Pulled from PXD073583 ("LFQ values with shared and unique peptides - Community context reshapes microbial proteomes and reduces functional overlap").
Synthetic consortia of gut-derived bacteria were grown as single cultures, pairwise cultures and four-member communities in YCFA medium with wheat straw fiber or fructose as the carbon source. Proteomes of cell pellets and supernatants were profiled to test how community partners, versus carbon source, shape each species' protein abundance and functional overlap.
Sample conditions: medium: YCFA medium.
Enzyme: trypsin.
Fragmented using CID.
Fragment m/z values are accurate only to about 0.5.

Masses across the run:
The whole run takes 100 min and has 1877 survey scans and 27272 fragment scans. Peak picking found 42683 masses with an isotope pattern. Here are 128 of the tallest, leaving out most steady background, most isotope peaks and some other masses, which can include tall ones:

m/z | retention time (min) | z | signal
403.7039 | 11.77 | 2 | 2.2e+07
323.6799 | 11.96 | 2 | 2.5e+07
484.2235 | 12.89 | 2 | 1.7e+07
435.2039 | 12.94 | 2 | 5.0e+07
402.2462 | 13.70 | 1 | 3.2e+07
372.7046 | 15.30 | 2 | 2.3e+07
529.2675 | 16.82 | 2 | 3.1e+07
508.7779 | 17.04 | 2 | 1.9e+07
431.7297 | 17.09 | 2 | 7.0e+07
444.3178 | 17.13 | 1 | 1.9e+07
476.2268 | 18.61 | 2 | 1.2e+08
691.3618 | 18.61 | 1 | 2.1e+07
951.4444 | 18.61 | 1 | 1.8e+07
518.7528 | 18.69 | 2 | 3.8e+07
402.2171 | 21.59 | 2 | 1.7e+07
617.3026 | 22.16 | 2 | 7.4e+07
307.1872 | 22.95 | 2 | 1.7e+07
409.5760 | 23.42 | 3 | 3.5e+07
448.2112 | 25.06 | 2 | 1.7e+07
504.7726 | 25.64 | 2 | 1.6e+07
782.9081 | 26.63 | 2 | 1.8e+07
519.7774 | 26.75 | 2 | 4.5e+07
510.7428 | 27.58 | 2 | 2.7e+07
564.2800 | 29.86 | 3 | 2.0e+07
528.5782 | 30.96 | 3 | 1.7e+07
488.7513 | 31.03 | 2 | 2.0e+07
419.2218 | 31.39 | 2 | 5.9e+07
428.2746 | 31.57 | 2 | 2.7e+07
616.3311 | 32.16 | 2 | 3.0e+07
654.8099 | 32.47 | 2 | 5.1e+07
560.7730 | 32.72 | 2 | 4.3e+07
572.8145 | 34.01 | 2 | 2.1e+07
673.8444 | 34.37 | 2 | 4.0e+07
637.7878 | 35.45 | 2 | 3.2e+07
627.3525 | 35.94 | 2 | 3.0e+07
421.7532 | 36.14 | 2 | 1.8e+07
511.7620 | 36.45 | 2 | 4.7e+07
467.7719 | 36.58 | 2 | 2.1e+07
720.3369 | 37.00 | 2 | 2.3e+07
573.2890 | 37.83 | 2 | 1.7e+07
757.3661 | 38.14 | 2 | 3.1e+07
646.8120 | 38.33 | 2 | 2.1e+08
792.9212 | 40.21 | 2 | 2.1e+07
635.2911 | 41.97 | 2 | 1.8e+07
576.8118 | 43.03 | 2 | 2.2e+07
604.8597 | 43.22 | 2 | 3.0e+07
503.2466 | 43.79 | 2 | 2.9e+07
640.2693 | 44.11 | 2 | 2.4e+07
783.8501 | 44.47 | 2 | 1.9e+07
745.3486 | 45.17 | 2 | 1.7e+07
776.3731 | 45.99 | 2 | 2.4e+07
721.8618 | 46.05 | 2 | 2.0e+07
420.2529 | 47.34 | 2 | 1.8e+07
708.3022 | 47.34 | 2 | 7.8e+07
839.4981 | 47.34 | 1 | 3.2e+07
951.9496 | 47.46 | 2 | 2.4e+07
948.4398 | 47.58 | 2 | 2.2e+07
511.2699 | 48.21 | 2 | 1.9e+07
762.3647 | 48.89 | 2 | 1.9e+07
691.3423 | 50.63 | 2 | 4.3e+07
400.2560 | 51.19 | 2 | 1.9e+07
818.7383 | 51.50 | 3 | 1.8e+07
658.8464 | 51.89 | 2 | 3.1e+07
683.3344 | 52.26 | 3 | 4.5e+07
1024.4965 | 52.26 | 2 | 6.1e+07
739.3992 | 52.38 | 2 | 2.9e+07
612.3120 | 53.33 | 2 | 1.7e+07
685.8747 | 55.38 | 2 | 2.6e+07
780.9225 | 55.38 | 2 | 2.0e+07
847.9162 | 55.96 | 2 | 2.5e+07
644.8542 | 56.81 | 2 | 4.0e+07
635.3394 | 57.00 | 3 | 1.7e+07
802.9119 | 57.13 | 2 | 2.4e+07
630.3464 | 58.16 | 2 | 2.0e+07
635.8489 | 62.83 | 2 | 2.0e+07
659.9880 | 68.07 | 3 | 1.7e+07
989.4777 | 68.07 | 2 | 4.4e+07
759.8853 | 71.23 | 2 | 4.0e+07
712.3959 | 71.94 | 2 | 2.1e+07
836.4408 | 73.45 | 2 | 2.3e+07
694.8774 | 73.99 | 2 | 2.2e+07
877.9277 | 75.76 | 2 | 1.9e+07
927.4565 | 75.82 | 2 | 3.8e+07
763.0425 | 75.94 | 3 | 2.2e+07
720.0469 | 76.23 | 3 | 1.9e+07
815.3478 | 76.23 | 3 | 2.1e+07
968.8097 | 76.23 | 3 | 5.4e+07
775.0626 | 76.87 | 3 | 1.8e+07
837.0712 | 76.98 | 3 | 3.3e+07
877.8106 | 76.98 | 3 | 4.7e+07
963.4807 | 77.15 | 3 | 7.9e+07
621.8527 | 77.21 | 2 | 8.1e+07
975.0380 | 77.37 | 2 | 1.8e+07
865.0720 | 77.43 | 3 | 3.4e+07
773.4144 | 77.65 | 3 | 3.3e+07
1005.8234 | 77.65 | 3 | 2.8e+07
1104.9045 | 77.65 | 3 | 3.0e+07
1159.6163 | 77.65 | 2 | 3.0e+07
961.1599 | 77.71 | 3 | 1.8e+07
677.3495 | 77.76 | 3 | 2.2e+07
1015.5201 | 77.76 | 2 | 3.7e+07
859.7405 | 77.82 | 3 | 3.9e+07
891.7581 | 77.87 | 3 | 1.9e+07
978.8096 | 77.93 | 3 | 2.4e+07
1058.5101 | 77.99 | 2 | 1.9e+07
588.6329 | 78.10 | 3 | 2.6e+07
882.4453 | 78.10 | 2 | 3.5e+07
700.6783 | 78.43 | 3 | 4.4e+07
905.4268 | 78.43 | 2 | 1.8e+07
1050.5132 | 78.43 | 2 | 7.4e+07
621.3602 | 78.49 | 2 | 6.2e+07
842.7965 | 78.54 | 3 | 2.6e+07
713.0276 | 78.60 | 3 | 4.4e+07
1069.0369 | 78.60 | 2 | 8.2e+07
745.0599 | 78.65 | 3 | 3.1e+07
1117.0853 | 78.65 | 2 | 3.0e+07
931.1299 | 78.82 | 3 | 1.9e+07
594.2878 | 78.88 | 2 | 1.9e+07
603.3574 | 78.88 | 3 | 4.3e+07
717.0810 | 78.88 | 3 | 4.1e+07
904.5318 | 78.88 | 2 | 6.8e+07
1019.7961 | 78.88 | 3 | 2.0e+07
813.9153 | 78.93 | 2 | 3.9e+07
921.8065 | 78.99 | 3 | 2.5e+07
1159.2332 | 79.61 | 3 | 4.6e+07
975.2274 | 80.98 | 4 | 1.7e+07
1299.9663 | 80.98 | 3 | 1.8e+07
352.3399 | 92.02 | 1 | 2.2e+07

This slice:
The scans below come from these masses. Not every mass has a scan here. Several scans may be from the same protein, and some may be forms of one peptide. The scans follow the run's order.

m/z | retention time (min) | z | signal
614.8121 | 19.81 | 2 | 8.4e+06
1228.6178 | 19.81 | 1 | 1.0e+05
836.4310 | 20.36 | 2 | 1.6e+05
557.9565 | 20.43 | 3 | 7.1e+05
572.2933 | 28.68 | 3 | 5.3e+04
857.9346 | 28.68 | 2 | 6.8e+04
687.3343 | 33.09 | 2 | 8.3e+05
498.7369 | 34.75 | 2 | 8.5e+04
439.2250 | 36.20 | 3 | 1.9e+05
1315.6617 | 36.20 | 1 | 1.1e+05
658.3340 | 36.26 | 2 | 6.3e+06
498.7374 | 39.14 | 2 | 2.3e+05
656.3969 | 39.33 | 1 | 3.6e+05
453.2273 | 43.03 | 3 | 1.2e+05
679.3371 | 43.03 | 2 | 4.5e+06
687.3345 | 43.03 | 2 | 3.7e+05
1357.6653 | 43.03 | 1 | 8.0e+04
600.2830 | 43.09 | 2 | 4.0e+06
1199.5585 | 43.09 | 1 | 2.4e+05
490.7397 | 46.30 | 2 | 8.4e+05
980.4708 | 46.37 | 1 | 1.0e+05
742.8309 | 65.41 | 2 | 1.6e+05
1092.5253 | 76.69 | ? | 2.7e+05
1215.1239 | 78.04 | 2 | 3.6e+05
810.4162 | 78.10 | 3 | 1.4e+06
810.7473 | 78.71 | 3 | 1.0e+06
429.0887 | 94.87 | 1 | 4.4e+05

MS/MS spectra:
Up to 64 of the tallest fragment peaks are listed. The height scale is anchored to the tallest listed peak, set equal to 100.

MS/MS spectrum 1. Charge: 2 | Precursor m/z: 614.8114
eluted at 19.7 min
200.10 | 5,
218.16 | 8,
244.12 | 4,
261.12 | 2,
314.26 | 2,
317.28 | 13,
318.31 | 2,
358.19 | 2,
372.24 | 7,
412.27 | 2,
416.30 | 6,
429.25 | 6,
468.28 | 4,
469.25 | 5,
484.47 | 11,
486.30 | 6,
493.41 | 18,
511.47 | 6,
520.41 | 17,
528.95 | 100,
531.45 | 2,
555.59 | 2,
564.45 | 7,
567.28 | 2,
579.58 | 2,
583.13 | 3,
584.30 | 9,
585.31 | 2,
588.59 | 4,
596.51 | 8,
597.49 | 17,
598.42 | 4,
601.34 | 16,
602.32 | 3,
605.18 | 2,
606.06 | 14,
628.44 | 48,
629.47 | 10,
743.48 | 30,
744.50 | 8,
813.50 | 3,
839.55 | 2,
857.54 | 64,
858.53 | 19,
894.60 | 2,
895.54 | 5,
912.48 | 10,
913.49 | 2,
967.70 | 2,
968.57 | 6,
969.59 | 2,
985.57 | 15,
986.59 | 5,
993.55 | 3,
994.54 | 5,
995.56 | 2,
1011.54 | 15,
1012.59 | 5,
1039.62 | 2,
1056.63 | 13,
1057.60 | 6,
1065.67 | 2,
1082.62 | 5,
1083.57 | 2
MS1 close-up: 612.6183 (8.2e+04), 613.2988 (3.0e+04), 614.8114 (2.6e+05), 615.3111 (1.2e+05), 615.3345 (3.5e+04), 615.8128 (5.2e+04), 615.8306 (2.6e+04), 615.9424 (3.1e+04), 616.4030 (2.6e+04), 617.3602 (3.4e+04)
Fragment matches:
218.16,y2 +AK
317.28,y3 +V
416.30,y4 +V
531.45,y5 +D
628.44,y6 +P
743.48,y7 +D
857.54,y8 +N
429.25,y8²⁺
985.57,y9 +Q
493.41,y9²⁺
1056.63,y10 +A
528.95,y10²⁺
564.45,y11²⁺ +A
244.12,b3 +TAA
372.24,b4 +Q
486.30,b5 +N
601.34,b6 +D
813.50,b8 +PD
912.48,b9 +V
1011.54,b10 +V
1082.62,b11 +A
839.55,y8-H2O
968.57,y9-NH3
484.47,y9-H2O²⁺
468.28,b5-H2O
469.25,b5-NH3
584.30,b6-NH3
895.54,b9-NH3
993.55,b10-H2O
994.54,b10-NH3
606.06,parent-H2O²⁺
585.31,b6-NH3 M+1
602.32,b6 M+1
629.47,y6 M+1
744.50,y7 M+1
858.53,y8 M+1
913.49,b9 M+1
969.59,y9-NH3 M+1
986.59,y9 M+1
995.56,b10-NH3 M+1
1012.59,b10 M+1
1057.60,y10 M+1
1083.57,b11 M+1
Top candidate: TAAQNDPDVVAK
Reliability: high
Competing matches: nothing close
Source protein: Phosphoglucosamine mutase (glmM, A0A1M6FJV8, Butyrivibrio fibrisolvens)

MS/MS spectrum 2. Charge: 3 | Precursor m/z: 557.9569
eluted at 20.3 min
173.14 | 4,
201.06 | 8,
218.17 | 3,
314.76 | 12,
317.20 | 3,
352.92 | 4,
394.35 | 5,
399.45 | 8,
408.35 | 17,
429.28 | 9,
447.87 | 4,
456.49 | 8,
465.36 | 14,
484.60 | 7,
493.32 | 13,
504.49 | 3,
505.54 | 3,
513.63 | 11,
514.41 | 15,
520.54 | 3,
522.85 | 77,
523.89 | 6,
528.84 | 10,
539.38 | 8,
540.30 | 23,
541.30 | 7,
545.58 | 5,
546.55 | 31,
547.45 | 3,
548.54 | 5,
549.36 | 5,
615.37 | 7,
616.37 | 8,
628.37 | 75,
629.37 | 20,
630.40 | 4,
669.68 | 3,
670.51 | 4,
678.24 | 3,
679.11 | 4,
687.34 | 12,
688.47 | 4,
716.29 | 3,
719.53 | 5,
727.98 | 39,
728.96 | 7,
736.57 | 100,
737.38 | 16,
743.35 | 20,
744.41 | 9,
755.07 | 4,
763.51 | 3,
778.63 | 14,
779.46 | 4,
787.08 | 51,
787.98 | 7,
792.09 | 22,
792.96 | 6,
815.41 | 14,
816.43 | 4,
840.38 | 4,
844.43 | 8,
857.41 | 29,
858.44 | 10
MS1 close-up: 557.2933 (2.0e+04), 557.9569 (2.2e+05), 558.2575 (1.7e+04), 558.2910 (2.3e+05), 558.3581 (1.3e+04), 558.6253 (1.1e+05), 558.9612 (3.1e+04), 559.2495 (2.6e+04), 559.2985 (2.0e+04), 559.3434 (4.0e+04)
Compared with scan 1, the neutral mass is about 443.24 Da heavier. Shared peaks include scan 1's y2, y3, y6, y7, y8, y8²⁺, y9²⁺ and y10²⁺. Moved by the same mass: scan 1's b3 to 687.34 (b7 here), b4 to 815.41 (b8 here).
Fragment matches:
218.17,y2 +AK
317.20,y3 +V
628.37,y6 +PDV
314.76,y6²⁺
743.35,y7 +D
857.41,y8 +N
429.28,y8²⁺
493.32,y9²⁺ +Q
528.84,y10²⁺ +A
736.57,y14²⁺
787.08,y15²⁺ +T
616.37,b6
687.34,b7 +A
815.41,b8 +Q
408.35,b8²⁺
465.36,b9²⁺ +N
522.85,b10²⁺ +D
727.98,b14²⁺
763.51,b15²⁺ +A
513.63,b10-H2O²⁺
173.14,a2
629.37,y6 M+1
688.47,b7 M+1
744.41,y7 M+1
816.43,b8 M+1
858.44,y8 M+1
Top candidate: VTDKTAAQNDPDVVAK
Reliability: high
Competing matches: nothing close
Source protein: Phosphoglucosamine mutase (glmM, A0A1M6FJV8, Butyrivibrio fibrisolvens)

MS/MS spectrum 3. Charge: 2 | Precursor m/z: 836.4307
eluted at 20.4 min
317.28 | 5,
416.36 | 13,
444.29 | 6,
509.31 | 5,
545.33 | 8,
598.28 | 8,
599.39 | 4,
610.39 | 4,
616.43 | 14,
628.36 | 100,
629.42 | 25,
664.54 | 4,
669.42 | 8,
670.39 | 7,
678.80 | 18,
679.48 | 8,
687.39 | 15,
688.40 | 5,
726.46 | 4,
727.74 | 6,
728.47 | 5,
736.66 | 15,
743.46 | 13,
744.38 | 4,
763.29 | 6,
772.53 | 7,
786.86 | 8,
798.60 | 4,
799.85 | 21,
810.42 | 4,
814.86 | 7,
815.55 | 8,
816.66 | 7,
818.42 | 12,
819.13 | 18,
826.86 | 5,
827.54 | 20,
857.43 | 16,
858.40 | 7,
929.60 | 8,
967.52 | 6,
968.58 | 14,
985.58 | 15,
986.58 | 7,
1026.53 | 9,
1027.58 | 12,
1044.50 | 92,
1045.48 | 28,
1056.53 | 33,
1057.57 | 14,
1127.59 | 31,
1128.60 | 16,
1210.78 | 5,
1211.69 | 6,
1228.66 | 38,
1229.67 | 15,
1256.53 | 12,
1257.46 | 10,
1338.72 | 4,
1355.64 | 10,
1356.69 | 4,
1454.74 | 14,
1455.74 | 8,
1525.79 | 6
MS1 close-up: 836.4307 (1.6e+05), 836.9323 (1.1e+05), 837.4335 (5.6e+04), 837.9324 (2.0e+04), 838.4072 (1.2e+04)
Same neutral mass as scan 2, at another charge and at about the same time. Recurring here: that scan's b7, b8, y3, y6, y7, y8, y14²⁺ and y15²⁺.
Fragment matches:
317.28,y3 +VAK
416.36,y4 +V
628.36,y6 +PD
743.46,y7 +D
857.43,y8 +N
985.58,y9 +Q
1056.53,y10 +A
1127.59,y11 +A
1228.66,y12 +T
736.66,y14²⁺ +DK
786.86,y15²⁺ +T
444.29,b4
545.33,b5 +T
616.43,b6 +A
687.39,b7 +A
815.55,b8 +Q
929.60,b9 +N
1044.50,b10 +D
1256.53,b12 +PD
1355.64,b13 +V
1454.74,b14 +V
1525.79,b15 +A
610.39,y6-H2O
726.46,y7-NH3
967.52,y9-H2O
968.58,y9-NH3
1211.69,y12-NH3
598.28,b6-H2O
669.42,b7-H2O
1026.53,b10-H2O
1027.58,b10-NH3
678.80,y13²⁺ or b13²⁺
827.54,parent-H2O²⁺
629.42,y6 M+1
688.40,b7 M+1
744.38,y7 M+1
858.40,y8 M+1
986.58,y9 M+1
1045.48,b10 M+1
1057.57,y10 M+1
1128.60,y11 M+1
1229.67,y12 M+1
1257.46,b12 M+1
1455.74,b14 M+1
Top candidate: VTDKTAAQNDPDVVAK
Reliability: high
Competing matches: nothing close
Source protein: Phosphoglucosamine mutase (glmM, A0A1M6FJV8, Butyrivibrio fibrisolvens)

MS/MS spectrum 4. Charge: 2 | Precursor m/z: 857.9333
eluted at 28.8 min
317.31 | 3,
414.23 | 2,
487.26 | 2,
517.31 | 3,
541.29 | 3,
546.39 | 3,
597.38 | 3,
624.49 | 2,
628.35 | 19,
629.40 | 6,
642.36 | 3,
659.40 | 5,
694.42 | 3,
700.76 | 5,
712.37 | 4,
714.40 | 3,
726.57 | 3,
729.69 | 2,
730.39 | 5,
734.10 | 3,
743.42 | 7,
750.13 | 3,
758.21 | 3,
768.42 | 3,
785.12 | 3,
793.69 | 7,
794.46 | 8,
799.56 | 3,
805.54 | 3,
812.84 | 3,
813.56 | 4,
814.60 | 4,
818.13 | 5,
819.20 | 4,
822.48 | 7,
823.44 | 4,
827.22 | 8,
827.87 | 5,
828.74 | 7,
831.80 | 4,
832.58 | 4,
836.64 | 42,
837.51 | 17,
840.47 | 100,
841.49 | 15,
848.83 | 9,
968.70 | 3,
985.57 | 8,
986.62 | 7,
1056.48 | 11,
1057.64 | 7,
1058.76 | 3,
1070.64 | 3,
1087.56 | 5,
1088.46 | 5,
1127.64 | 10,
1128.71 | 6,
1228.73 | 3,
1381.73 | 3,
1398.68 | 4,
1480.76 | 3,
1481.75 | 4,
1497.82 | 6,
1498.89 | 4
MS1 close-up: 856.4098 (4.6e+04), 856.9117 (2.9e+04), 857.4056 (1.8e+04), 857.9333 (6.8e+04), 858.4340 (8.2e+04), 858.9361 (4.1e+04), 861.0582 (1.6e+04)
Against scan 2, this peptide measures about 43.00 Da heavier. Recurring here: that scan's y3, y6 and y7. Shifted by that mass: scan 2's b6 to 659.40, b7 to 730.39.
Fragment matches:
317.31,y3 +VAK
628.35,y6 +PDV
743.42,y7 +D
985.57,y9 +QN
1056.48,y10 +A
1127.64,y11 +A
1228.73,y12 +T
487.26,b4
659.40,b6 +TA
730.39,b7 +A
1087.56,b10 +QND
1398.68,b13 +PDV
642.36,b6-NH3
712.37,b7-H2O
1480.76,b14-NH3
840.47,b8-H2O or y8-NH3
848.83,parent-H2O²⁺
629.40,y6 M+1
1057.64,y10 M+1
1128.71,y11 M+1
Top candidate: VTDK[Carbamyl]TAAQNDPDVVAK
Reliability: fairly high
Competing matches: nothing close
Source protein: Phosphoglucosamine mutase (glmM, A0A1M6FJV8, Butyrivibrio fibrisolvens)

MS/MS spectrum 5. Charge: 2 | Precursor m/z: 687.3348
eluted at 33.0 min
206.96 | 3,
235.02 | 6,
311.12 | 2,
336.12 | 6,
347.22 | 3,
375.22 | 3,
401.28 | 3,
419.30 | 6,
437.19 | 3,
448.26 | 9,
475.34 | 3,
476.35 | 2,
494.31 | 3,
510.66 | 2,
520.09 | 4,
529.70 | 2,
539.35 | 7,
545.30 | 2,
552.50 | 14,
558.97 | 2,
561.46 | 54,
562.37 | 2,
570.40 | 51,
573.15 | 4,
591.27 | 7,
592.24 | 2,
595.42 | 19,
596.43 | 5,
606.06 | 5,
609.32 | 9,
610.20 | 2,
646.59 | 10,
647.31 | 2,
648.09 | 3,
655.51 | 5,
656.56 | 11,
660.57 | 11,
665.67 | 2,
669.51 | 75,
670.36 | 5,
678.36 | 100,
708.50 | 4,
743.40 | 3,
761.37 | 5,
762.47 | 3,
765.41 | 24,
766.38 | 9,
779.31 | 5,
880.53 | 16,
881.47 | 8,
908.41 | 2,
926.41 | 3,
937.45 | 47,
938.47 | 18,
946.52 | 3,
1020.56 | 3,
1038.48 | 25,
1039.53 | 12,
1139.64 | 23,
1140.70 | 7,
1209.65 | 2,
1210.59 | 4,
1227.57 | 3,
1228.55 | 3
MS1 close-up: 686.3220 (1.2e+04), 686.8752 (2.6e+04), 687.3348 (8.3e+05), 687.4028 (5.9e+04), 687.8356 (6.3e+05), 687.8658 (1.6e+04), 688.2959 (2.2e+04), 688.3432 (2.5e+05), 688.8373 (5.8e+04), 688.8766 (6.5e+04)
Fragment matches:
347.22,y3 +SIK
448.26,y4 +T
595.42,y5 +M[Oxidation]
708.50,y6 +I
765.41,y7 +G
880.53,y8 +D
937.45,y9 +G
1038.48,y10 +T
1139.64,y11 +T
570.40,y11²⁺
1210.59,y12 +A
235.02,b2 +YA
336.12,b3 +T
437.19,b4 +T
494.31,b5 +G
609.32,b6 +D
779.31,b8 +GI
926.41,b9 +M[Oxidation]
1227.57,b12 +TSI
1020.56,y10-H2O
561.46,y11-H2O²⁺
419.30,b4-H2O
591.27,b6-H2O
761.37,b8-H2O
908.41,b9-H2O
1209.65,b12-H2O
678.36,parent-H2O²⁺
596.43,y5 M+1
610.20,b6 M+1
762.47,b8-H2O M+1
766.38,y7 M+1
881.47,y8 M+1
938.47,y9 M+1
1039.53,y10 M+1
1140.70,y11 M+1
Top candidate: YATTGDGIM[Oxidation]TSIK
Reliability: high
Competing matches: nothing close
Source protein: Phosphoglucosamine mutase (glmM, A0A1M6FJV8, Butyrivibrio fibrisolvens)

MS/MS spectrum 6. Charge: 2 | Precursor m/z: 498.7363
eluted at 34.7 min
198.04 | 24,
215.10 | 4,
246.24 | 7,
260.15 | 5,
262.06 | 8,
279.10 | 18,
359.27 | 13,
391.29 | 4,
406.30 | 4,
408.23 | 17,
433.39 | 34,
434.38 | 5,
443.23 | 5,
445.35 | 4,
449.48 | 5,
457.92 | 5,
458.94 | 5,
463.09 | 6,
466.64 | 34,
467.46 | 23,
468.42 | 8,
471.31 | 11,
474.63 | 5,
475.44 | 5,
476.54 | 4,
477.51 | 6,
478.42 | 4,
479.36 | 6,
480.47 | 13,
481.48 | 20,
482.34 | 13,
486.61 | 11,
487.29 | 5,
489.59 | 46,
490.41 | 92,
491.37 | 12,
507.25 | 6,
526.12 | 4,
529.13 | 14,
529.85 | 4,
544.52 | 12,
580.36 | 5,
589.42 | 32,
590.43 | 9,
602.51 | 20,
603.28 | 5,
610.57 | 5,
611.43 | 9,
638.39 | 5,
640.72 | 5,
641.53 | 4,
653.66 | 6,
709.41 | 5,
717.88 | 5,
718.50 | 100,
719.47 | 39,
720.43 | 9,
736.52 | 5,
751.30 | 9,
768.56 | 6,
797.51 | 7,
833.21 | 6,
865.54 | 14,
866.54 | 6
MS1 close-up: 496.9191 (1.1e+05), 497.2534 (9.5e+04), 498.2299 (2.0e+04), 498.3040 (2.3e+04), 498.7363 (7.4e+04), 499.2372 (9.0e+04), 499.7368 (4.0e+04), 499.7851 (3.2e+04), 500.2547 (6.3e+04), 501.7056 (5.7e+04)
Fragment matches:
246.24,y2 +AR
359.27,y3 +L
490.41,y4 +M
589.42,y5 +V
718.50,y6 +E
865.54,y7 +M[Oxidation]
433.39,y7²⁺
279.10,b2 +MM[Oxidation]
408.23,b3 +E
507.25,b4 +V
638.39,b5 +M
751.30,b6 +L
489.59,parent-H2O²⁺
491.37,y4 M+1
590.43,y5 M+1
719.47,y6 M+1
866.54,y7 M+1
Top candidate: MM[Oxidation]EVMLAR
Reliability: fairly high
Competing matches: nothing close
Source protein: Phosphoglucosamine mutase (glmM, A0A1M6FJV8, Butyrivibrio fibrisolvens)

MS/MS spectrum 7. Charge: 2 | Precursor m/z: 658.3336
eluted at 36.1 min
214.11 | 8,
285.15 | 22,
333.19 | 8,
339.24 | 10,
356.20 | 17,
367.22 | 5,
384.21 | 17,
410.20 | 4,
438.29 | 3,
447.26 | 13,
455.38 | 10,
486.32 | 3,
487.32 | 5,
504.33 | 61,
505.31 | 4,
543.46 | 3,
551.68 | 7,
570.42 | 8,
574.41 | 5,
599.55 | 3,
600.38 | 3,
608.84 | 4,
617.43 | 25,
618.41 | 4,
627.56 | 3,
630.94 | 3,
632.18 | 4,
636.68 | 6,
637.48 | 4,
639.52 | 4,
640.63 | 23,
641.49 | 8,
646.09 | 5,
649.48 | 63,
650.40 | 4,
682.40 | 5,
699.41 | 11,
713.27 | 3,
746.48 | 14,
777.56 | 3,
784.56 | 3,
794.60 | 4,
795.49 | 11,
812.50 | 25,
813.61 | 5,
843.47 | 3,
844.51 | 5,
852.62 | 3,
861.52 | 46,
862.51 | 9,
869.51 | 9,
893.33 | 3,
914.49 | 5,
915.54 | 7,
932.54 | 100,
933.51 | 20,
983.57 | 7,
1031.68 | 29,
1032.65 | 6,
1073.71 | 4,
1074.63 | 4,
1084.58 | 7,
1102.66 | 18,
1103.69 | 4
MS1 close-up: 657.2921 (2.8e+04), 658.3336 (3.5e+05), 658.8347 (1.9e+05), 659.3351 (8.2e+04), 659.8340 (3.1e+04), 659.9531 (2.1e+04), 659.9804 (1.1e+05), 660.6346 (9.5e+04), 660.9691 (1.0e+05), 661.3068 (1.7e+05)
Fragment matches:
333.19,y3 +TGR
447.26,y4 +N
504.33,y5 +G
617.43,y6 +L
746.48,y7 +E
861.52,y8 +D
932.54,y9 +A
1031.68,y10 +V
1102.66,y11 +A
608.84,y12²⁺ +N
214.11,b2 +VN
285.15,b3 +A
384.21,b4 +V
455.38,b5 +A
570.42,b6 +D
699.41,b7 +E
812.50,b8 +L
869.51,b9 +G
983.57,b10 +N
486.32,y5-H2O
487.32,y5-NH3
843.47,y8-H2O
844.51,y8-NH3
914.49,y9-H2O
915.54,y9-NH3
367.22,b4-NH3
438.29,b5-NH3
682.40,b7-NH3
794.60,b8-H2O
795.49,b8-NH3
649.48,parent-H2O²⁺
505.31,y5 M+1
618.41,y6 M+1
813.61,b8 M+1
862.51,y8 M+1
933.51,y9 M+1
1032.65,y10 M+1
1103.69,y11 M+1
Top candidate: VNAVADELGNTGR
Reliability: high
Competing matches: nothing close
Source protein: Phosphoglucosamine mutase (glmM, A0A1M6FJV8, Butyrivibrio fibrisolvens)

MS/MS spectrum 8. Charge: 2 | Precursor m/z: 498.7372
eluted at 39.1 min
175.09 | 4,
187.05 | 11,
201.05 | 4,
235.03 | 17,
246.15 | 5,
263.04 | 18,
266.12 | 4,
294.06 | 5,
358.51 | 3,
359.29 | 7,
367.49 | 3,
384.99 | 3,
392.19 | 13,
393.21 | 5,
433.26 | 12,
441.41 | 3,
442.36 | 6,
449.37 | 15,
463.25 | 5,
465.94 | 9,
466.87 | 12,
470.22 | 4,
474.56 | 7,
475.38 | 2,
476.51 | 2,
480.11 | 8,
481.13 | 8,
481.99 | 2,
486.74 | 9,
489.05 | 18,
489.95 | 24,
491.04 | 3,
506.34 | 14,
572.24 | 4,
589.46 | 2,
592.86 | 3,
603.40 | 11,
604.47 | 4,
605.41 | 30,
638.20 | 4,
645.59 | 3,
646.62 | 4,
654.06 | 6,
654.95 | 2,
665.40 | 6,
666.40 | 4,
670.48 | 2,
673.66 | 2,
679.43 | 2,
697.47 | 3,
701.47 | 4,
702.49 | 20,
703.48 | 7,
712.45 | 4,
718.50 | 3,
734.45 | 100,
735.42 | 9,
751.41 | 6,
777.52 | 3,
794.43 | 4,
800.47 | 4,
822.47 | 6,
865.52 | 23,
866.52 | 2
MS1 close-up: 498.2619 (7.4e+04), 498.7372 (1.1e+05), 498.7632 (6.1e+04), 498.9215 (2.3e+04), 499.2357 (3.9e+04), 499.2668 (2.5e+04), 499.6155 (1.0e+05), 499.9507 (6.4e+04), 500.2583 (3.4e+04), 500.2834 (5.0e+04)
Same precursor as scan 6, but 4 min later. A modification may sit on another residue here, which would move the fragments between the two sites. The peaks in common include that scan's b5, b6, y3, y7 and y7²⁺.
Fragment matches:
175.09,y1 +R
359.29,y3 +LA
506.34,y4 +M[Oxidation]
605.41,y5 +V
734.45,y6 +E
865.52,y7 +M
433.26,y7²⁺
263.04,b2 +MM
392.19,b3 +E
638.20,b5 +VM[Oxidation]
751.41,b6 +L
822.47,b7 +A
235.03,a2
463.25,a4
794.43,a7
489.95,parent-H2O²⁺
735.42,y6 M+1
866.52,y7 M+1
Top candidate: MMEVM[Oxidation]LAR
Reliability: high
Competing matches: nothing close
Source protein: Phosphoglucosamine mutase (glmM, A0A1M6FJV8, Butyrivibrio fibrisolvens)

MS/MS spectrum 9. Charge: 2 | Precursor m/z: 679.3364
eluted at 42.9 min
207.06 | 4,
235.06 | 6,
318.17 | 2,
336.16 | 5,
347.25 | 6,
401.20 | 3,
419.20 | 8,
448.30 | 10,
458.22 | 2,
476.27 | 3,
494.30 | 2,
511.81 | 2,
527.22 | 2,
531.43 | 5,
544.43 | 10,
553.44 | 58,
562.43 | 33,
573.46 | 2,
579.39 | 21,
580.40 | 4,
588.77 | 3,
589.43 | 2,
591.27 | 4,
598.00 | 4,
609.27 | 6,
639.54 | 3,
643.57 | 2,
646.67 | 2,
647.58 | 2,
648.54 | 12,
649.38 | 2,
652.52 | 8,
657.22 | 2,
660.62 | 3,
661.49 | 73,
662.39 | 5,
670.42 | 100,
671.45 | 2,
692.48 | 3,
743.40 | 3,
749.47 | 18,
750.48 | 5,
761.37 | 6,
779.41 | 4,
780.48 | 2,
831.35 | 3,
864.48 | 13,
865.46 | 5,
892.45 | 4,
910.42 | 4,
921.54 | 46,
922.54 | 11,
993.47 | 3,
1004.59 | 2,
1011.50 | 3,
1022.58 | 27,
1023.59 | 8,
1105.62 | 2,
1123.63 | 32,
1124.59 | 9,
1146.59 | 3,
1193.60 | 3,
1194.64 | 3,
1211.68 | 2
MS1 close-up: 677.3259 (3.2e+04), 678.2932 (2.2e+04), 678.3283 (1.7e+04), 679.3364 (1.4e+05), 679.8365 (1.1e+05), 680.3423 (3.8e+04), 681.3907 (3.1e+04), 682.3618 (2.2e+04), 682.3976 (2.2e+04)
Relative to scan 5, this peptide measures about 16.00 Da lighter. Shared peaks include that scan's b2, b3, b6, b8, y3 and y4. Shifted by that mass: scan 5's b9 to 910.42, b12 to 1211.68, y5 to 579.39, y6 to 692.48, y7 to 749.47.
Fragment matches:
347.25,y3 +SIK
448.30,y4 +T
579.39,y5 +M
692.48,y6 +I
749.47,y7 +G
864.48,y8 +D
921.54,y9 +G
1022.58,y10 +T
1123.63,y11 +T
562.43,y11²⁺
1194.64,y12 +A
598.00,y12²⁺
235.06,b2 +YA
336.16,b3 +T
609.27,b6 +TGD
779.41,b8 +GI
910.42,b9 +M
1011.50,b10 +T
1211.68,b12 +SI
1105.62,y11-H2O
553.44,y11-H2O²⁺
318.17,b3-H2O
419.20,b4-H2O
476.27,b5-H2O
591.27,b6-H2O
761.37,b8-H2O
892.45,b9-H2O
993.47,b10-H2O
1193.60,b12-H2O
207.06,a2
670.42,parent-H2O²⁺
580.40,y5 M+1
750.48,y7 M+1
780.48,b8 M+1
865.46,y8 M+1
922.54,y9 M+1
1023.59,y10 M+1
1124.59,y11 M+1
Top candidate: YATTGDGIMTSIK
Reliability: high
Competing matches: nothing close
Source protein: Phosphoglucosamine mutase (glmM, A0A1M6FJV8, Butyrivibrio fibrisolvens)

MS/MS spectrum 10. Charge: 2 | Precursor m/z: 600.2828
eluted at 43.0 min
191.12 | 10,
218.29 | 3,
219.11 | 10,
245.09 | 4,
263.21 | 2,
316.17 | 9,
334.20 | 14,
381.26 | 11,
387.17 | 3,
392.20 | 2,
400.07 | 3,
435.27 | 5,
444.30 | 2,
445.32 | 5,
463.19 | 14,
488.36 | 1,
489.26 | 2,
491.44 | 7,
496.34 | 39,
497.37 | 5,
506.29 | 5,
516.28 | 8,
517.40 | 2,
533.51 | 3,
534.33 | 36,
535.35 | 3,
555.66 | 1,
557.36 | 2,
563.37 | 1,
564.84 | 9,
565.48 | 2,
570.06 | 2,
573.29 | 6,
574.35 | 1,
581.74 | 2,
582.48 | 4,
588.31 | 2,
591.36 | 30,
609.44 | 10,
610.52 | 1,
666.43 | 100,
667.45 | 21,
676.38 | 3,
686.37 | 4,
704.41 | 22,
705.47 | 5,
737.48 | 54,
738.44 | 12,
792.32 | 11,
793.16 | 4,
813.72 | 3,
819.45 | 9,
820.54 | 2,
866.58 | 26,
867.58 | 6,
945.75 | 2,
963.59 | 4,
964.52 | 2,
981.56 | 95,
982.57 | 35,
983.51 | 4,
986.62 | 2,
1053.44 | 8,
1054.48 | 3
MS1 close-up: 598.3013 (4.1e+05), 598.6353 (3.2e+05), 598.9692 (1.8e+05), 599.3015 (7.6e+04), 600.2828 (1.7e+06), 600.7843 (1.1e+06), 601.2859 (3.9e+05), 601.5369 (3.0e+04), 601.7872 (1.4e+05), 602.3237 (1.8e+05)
Fragment matches:
218.29,y2 +AK
381.26,y3 +Y
496.34,y4 +D
609.44,y5 +I
666.43,y6 +G
737.48,y7 +A
866.58,y8 +E
981.56,y9 +D
491.44,y9²⁺
564.84,y10²⁺ +F
219.11,b2 +AF
334.20,b3 +D
463.19,b4 +E
534.33,b5 +A
704.41,b7 +GI
819.45,b8 +D
1053.44,b10 +YA
963.59,y9-H2O
316.17,b3-H2O
445.32,b4-H2O
516.28,b5-H2O
573.29,b6-H2O
686.37,b7-H2O
191.12,a2
435.27,a4
506.29,a5
676.38,a7
497.37,y4 M+1
517.40,b5-H2O M+1
535.35,b5 M+1
610.52,y5 M+1
667.45,y6 M+1
705.47,b7 M+1
738.44,y7 M+1
820.54,b8 M+1
867.58,y8 M+1
1054.48,b10 M+1
Top candidate: AFDEAGIDYAK
Reliability: high
Competing matches: nothing close
Source protein: Phosphoglucosamine mutase (glmM, A0A1M6FJV8, Butyrivibrio fibrisolvens)

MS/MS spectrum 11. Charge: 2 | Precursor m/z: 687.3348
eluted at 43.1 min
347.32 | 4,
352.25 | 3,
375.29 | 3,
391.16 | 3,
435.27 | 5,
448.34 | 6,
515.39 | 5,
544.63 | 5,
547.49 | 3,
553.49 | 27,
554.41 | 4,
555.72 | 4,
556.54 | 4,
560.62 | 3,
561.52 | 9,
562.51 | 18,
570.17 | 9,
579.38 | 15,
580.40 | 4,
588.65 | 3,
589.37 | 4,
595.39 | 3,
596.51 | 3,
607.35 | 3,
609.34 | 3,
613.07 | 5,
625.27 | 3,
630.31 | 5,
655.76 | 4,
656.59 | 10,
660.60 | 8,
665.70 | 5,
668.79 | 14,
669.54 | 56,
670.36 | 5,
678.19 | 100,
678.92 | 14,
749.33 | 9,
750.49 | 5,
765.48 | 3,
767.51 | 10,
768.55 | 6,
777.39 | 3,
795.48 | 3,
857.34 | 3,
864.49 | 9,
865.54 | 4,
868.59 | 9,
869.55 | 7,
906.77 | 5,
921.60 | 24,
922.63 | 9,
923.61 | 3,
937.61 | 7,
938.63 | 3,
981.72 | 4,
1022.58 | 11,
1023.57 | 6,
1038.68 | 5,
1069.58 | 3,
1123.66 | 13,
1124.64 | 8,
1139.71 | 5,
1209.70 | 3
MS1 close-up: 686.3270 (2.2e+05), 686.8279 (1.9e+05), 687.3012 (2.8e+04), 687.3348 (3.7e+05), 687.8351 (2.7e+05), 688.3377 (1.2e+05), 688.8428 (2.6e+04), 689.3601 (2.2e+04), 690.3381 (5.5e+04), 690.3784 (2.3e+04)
The same precursor as scan 5, but 10 min later. Shared peaks include that scan's b6, y3, y4, y5, y7, y9 and y11²⁺.
Fragment matches:
347.32,y3 +SIK
448.34,y4 +T
595.39,y5 +M[Oxidation]
765.48,y7 +GI
937.61,y9 +GD
570.17,y11²⁺ +TT
609.34,b6
561.52,y11-H2O²⁺
678.19,parent-H2O²⁺
938.63,y9 M+1
Top candidate: YATTGDGIM[Oxidation]TSIK
Reliability: high
Competing matches: nothing close
Source protein: Phosphoglucosamine mutase (glmM, A0A1M6FJV8, Butyrivibrio fibrisolvens)

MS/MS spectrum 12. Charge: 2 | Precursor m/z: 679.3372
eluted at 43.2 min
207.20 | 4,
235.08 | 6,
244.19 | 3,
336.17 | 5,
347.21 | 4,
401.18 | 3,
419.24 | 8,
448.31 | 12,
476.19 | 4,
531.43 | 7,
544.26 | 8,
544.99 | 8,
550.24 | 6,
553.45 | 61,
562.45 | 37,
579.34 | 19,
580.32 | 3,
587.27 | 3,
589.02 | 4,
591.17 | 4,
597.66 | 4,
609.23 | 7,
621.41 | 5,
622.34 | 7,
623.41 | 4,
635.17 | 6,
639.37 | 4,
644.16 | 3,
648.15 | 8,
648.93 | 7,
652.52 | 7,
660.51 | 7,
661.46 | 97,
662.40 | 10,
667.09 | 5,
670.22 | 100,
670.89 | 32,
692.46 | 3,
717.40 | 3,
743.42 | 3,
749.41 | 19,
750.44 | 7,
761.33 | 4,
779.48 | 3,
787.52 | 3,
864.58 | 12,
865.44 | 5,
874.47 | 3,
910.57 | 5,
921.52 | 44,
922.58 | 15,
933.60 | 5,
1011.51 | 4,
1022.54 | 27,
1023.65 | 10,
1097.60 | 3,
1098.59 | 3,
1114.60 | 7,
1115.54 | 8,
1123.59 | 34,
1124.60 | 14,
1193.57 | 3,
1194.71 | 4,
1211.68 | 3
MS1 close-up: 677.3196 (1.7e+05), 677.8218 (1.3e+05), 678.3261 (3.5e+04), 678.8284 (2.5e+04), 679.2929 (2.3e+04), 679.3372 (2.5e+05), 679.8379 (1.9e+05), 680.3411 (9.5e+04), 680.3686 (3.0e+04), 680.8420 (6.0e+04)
Same precursor as scan 9 and at about the same time. The peaks in common include scan 9's y6, y7, y8, y9, y10, y11, y11²⁺ and y12.
Fragment matches:
347.21,y3 +SIK
448.31,y4 +T
579.34,y5 +M
692.46,y6 +I
749.41,y7 +G
864.58,y8 +D
921.52,y9 +G
1022.54,y10 +T
1123.59,y11 +T
562.45,y11²⁺
1194.71,y12 +A
235.08,b2 +YA
336.17,b3 +T
609.23,b6 +TGD
779.48,b8 +GI
910.57,b9 +M
1011.51,b10 +T
1211.68,b12 +SI
553.45,y11-H2O²⁺
419.24,b4-H2O
476.19,b5-H2O
591.17,b6-H2O
761.33,b8-H2O
1193.57,b12-H2O
207.20,a2
670.22,parent-H2O²⁺
580.32,y5 M+1
750.44,y7 M+1
865.44,y8 M+1
922.58,y9 M+1
1023.65,y10 M+1
1124.60,y11 M+1
Top candidate: YATTGDGIMTSIK
Reliability: high
Competing matches: nothing close
Source protein: Phosphoglucosamine mutase (glmM, A0A1M6FJV8, Butyrivibrio fibrisolvens)

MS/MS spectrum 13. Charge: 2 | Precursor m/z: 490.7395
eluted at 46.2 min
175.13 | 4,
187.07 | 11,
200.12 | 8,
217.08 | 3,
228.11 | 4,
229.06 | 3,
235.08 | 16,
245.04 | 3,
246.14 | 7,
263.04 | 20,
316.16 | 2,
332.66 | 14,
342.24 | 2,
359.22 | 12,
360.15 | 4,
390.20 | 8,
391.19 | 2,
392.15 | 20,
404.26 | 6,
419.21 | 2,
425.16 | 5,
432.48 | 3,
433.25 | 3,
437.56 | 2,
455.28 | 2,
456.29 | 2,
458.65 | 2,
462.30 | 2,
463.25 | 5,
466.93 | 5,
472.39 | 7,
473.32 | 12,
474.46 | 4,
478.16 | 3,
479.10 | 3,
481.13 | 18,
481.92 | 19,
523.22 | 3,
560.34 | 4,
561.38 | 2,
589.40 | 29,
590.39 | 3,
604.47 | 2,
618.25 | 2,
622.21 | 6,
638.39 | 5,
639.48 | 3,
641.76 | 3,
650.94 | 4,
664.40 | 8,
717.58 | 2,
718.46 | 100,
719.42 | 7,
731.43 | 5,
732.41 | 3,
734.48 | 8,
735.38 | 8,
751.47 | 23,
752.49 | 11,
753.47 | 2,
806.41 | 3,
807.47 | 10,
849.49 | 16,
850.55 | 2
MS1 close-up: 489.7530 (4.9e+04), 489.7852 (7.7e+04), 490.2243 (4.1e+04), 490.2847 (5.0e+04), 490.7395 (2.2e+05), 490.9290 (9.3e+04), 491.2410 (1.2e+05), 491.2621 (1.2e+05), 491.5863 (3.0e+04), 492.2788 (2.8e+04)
Relative to scan 6, this peptide measures about 15.99 Da lighter. Recurring here: scan 6's y2, y3, y5 and y6. Shifted by that mass: that scan's b2 to 263.04, b3 to 392.15, b5 to 622.21, b6 to 735.38, y7 to 849.49.
Fragment matches:
175.13,y1 +R
246.14,y2 +A
359.22,y3 +L
589.40,y5 +VM
718.46,y6 +E
849.49,y7 +M
263.04,b2 +MM
392.15,b3 +E
622.21,b5 +VM
735.38,b6 +L
806.41,b7 +A
228.11,y2-H2O
342.24,y3-NH3
245.04,b2-H2O
235.08,a2
463.25,a4
473.32,y4-NH3 or b4-H2O
481.92,parent-H2O²⁺
360.15,y3 M+1
590.39,y5 M+1
719.42,y6 M+1
850.55,y7 M+1
Top candidate: MMEVMLAR
Reliability: high
Competing matches: nothing close
Source protein: Phosphoglucosamine mutase (glmM, A0A1M6FJV8, Butyrivibrio fibrisolvens)

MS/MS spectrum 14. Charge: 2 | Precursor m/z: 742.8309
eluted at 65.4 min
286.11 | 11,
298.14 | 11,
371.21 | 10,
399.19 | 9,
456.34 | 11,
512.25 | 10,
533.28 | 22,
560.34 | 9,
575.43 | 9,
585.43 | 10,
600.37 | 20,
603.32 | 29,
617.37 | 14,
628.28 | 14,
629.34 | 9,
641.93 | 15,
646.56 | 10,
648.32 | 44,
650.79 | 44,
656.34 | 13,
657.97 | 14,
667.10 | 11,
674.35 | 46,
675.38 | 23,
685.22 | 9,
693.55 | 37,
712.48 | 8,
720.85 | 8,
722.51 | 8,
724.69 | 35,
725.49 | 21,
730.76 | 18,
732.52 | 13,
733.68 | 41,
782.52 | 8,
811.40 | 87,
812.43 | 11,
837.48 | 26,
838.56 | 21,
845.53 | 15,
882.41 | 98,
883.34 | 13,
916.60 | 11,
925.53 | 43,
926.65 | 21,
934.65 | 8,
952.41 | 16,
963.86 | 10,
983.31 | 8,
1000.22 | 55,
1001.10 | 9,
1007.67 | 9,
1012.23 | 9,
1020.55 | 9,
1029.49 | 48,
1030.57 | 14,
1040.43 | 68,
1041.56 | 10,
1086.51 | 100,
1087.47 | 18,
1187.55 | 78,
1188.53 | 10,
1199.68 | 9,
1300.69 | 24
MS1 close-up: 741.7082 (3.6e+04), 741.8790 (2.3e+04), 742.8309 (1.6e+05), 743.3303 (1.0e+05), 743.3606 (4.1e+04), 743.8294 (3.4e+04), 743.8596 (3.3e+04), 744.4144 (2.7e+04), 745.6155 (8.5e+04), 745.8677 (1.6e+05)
Fragment matches:
533.28,y5
648.32,y6 +D
811.40,y7 +Y
882.41,y8 +A
1029.49,y9 +F
1086.51,y10 +G
1199.68,y11 +I
600.37,y11²⁺
657.97,y12²⁺ +D
286.11,b3 +GLD
399.19,b4 +I
456.34,b5 +G
603.32,b6 +F
674.35,b7 +A
837.48,b8 +Y
952.41,b9 +D
585.43,b6-H2O
656.34,b7-H2O
934.65,b9-H2O
371.21,a4
575.43,a6
733.68,parent-H2O²⁺
675.38,b7 M+1
812.43,y7 M+1
883.34,y8 M+1
1030.57,y9 M+1
1087.47,y10 M+1
Top candidate: GLDIGFAYDGDADR
Reliability: fairly high
Competing matches: nothing close
Source protein: Phosphoglucosamine mutase (glmM, A0A1M6FJV8, Butyrivibrio fibrisolvens)

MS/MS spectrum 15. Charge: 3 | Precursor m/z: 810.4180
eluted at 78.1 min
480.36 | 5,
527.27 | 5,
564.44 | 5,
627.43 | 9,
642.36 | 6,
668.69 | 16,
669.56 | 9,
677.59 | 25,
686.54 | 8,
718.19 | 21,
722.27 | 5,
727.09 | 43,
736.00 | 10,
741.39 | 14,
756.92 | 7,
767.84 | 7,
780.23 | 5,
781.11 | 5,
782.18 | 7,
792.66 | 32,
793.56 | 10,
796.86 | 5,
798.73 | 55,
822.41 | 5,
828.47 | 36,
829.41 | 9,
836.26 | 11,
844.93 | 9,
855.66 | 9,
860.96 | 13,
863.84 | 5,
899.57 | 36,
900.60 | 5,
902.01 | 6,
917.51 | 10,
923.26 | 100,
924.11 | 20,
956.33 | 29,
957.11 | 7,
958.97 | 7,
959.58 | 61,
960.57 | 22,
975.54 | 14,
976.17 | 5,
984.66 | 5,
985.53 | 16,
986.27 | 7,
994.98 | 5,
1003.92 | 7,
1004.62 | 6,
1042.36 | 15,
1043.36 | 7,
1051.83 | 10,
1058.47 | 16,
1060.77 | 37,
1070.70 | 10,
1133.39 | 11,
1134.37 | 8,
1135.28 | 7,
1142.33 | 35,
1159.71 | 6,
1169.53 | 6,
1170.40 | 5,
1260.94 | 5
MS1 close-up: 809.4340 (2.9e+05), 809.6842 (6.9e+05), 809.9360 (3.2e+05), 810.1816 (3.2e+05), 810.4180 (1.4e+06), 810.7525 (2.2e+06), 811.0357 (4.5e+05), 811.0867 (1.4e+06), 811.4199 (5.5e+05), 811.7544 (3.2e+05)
Fragment matches:
627.43,y5
741.39,y6 +N
828.47,y7 +S
959.58,y8 +M
1058.47,y9 +V
1159.71,y10 +T
642.36,b6
1070.70,b10
1169.53,b11 +V
686.54,b13²⁺ +TT
736.00,b14²⁺ +V
844.93,b16²⁺ +MS
902.01,b17²⁺ +N
975.54,b18²⁺ +F
1003.92,b19²⁺ +G
1060.77,b20²⁺ +L
1142.33,b21²⁺ +Y
677.59,b13-H2O²⁺
727.09,b14-H2O²⁺
792.66,b15-H2O²⁺
1051.83,b20-H2O²⁺
829.41,y7 M+1
960.57,y8 M+1
1170.40,b11 M+1
Top candidate: DKGELVNNTVVTTVMSNFGLYK
Reliability: high
Competing matches: nothing close
Source protein: Phosphoglucosamine mutase (glmM, A0A1M6FJV8, Butyrivibrio fibrisolvens)

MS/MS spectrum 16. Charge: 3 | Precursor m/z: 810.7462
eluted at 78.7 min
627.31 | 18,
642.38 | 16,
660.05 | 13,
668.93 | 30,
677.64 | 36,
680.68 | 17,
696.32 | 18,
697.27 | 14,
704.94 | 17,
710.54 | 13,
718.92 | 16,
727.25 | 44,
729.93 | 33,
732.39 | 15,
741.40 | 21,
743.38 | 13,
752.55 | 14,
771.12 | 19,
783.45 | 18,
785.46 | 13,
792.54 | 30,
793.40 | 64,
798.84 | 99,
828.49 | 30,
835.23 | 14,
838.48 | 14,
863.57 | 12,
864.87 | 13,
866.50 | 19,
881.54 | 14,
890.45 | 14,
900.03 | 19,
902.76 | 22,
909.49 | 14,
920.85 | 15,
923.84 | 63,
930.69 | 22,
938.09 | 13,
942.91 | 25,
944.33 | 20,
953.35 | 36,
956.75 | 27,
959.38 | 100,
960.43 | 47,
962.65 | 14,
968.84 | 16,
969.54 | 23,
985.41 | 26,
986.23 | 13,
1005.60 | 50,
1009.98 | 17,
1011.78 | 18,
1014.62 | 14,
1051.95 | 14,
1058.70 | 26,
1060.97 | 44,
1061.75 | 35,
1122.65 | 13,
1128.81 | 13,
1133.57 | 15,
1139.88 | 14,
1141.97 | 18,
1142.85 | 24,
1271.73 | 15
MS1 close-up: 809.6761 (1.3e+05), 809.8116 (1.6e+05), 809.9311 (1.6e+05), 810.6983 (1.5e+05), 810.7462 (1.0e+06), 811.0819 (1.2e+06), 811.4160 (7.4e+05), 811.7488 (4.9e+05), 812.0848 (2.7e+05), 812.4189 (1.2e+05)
Fragment matches:
627.31,y5
741.40,y6 +N
828.49,y7 +S
959.38,y8 +M
1058.70,y9 +V
680.68,y12²⁺ +VTT
729.93,y13²⁺ +V
642.38,b6
1271.73,b12
902.76,b17²⁺
1060.97,b20²⁺ +FGL
1142.85,b21²⁺ +Y
960.43,y8 M+1
Top candidate: DKGELVNN[Deamidated]TVVTTVMSNFGLYK
Reliability: low
Competing matches: DKGELVN[Deamidated]NTVVTTVMSNFGLYK (low)
Source protein: Phosphoglucosamine mutase (glmM, A0A1M6FJV8, Butyrivibrio fibrisolvens)

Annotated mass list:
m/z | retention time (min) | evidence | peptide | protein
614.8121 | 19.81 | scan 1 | TAAQNDPDVVAK | glmM
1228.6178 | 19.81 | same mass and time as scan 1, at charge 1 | TAAQNDPDVVAK | glmM
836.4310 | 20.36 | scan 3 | VTDKTAAQNDPDVVAK | glmM
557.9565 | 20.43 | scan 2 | VTDKTAAQNDPDVVAK | glmM
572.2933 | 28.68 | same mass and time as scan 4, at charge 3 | VTDK[Carbamyl]TAAQNDPDVVAK | glmM
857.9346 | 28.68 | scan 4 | VTDK[Carbamyl]TAAQNDPDVVAK | glmM
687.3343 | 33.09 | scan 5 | YATTGDGIM[Oxidation]TSIK | glmM
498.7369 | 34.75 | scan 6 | MM[Oxidation]EVMLAR | glmM
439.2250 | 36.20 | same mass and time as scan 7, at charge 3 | VNAVADELGNTGR | glmM
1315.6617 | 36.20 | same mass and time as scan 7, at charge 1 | VNAVADELGNTGR | glmM
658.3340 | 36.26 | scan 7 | VNAVADELGNTGR | glmM
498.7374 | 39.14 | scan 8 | MMEVM[Oxidation]LAR | glmM
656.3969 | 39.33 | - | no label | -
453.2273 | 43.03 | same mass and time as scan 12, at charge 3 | YATTGDGIMTSIK | glmM
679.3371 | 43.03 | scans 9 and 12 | YATTGDGIMTSIK | glmM
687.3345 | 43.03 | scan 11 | YATTGDGIM[Oxidation]TSIK | glmM
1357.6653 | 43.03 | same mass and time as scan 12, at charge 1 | YATTGDGIMTSIK | glmM
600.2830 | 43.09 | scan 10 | AFDEAGIDYAK | glmM
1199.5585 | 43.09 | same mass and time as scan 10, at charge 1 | AFDEAGIDYAK | glmM
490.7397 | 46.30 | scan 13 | MMEVMLAR | glmM
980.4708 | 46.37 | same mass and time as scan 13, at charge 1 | MMEVMLAR | glmM
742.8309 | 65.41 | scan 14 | GLDIGFAYDGDADR | glmM
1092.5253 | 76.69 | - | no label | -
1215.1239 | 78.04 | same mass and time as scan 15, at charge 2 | DKGELVNNTVVTTVMSNFGLYK | glmM
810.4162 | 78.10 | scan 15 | DKGELVNNTVVTTVMSNFGLYK | glmM
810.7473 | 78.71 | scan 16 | DKGELVNN[Deamidated]TVVTTVMSNFGLYK (site uncertain) | glmM
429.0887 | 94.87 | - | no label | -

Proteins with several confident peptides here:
- Scans 1, 2, 3, 4, 5, 6, 7, 8, 9, 10, 11, 12, 13, 14, 15 and 16: 8 peptides of Phosphoglucosamine mutase (glmM, A0A1M6FJV8, Butyrivibrio fibrisolvens). These scans cover residues 245-258, 284-316, 348-368 and 391-419 of its 462 residues.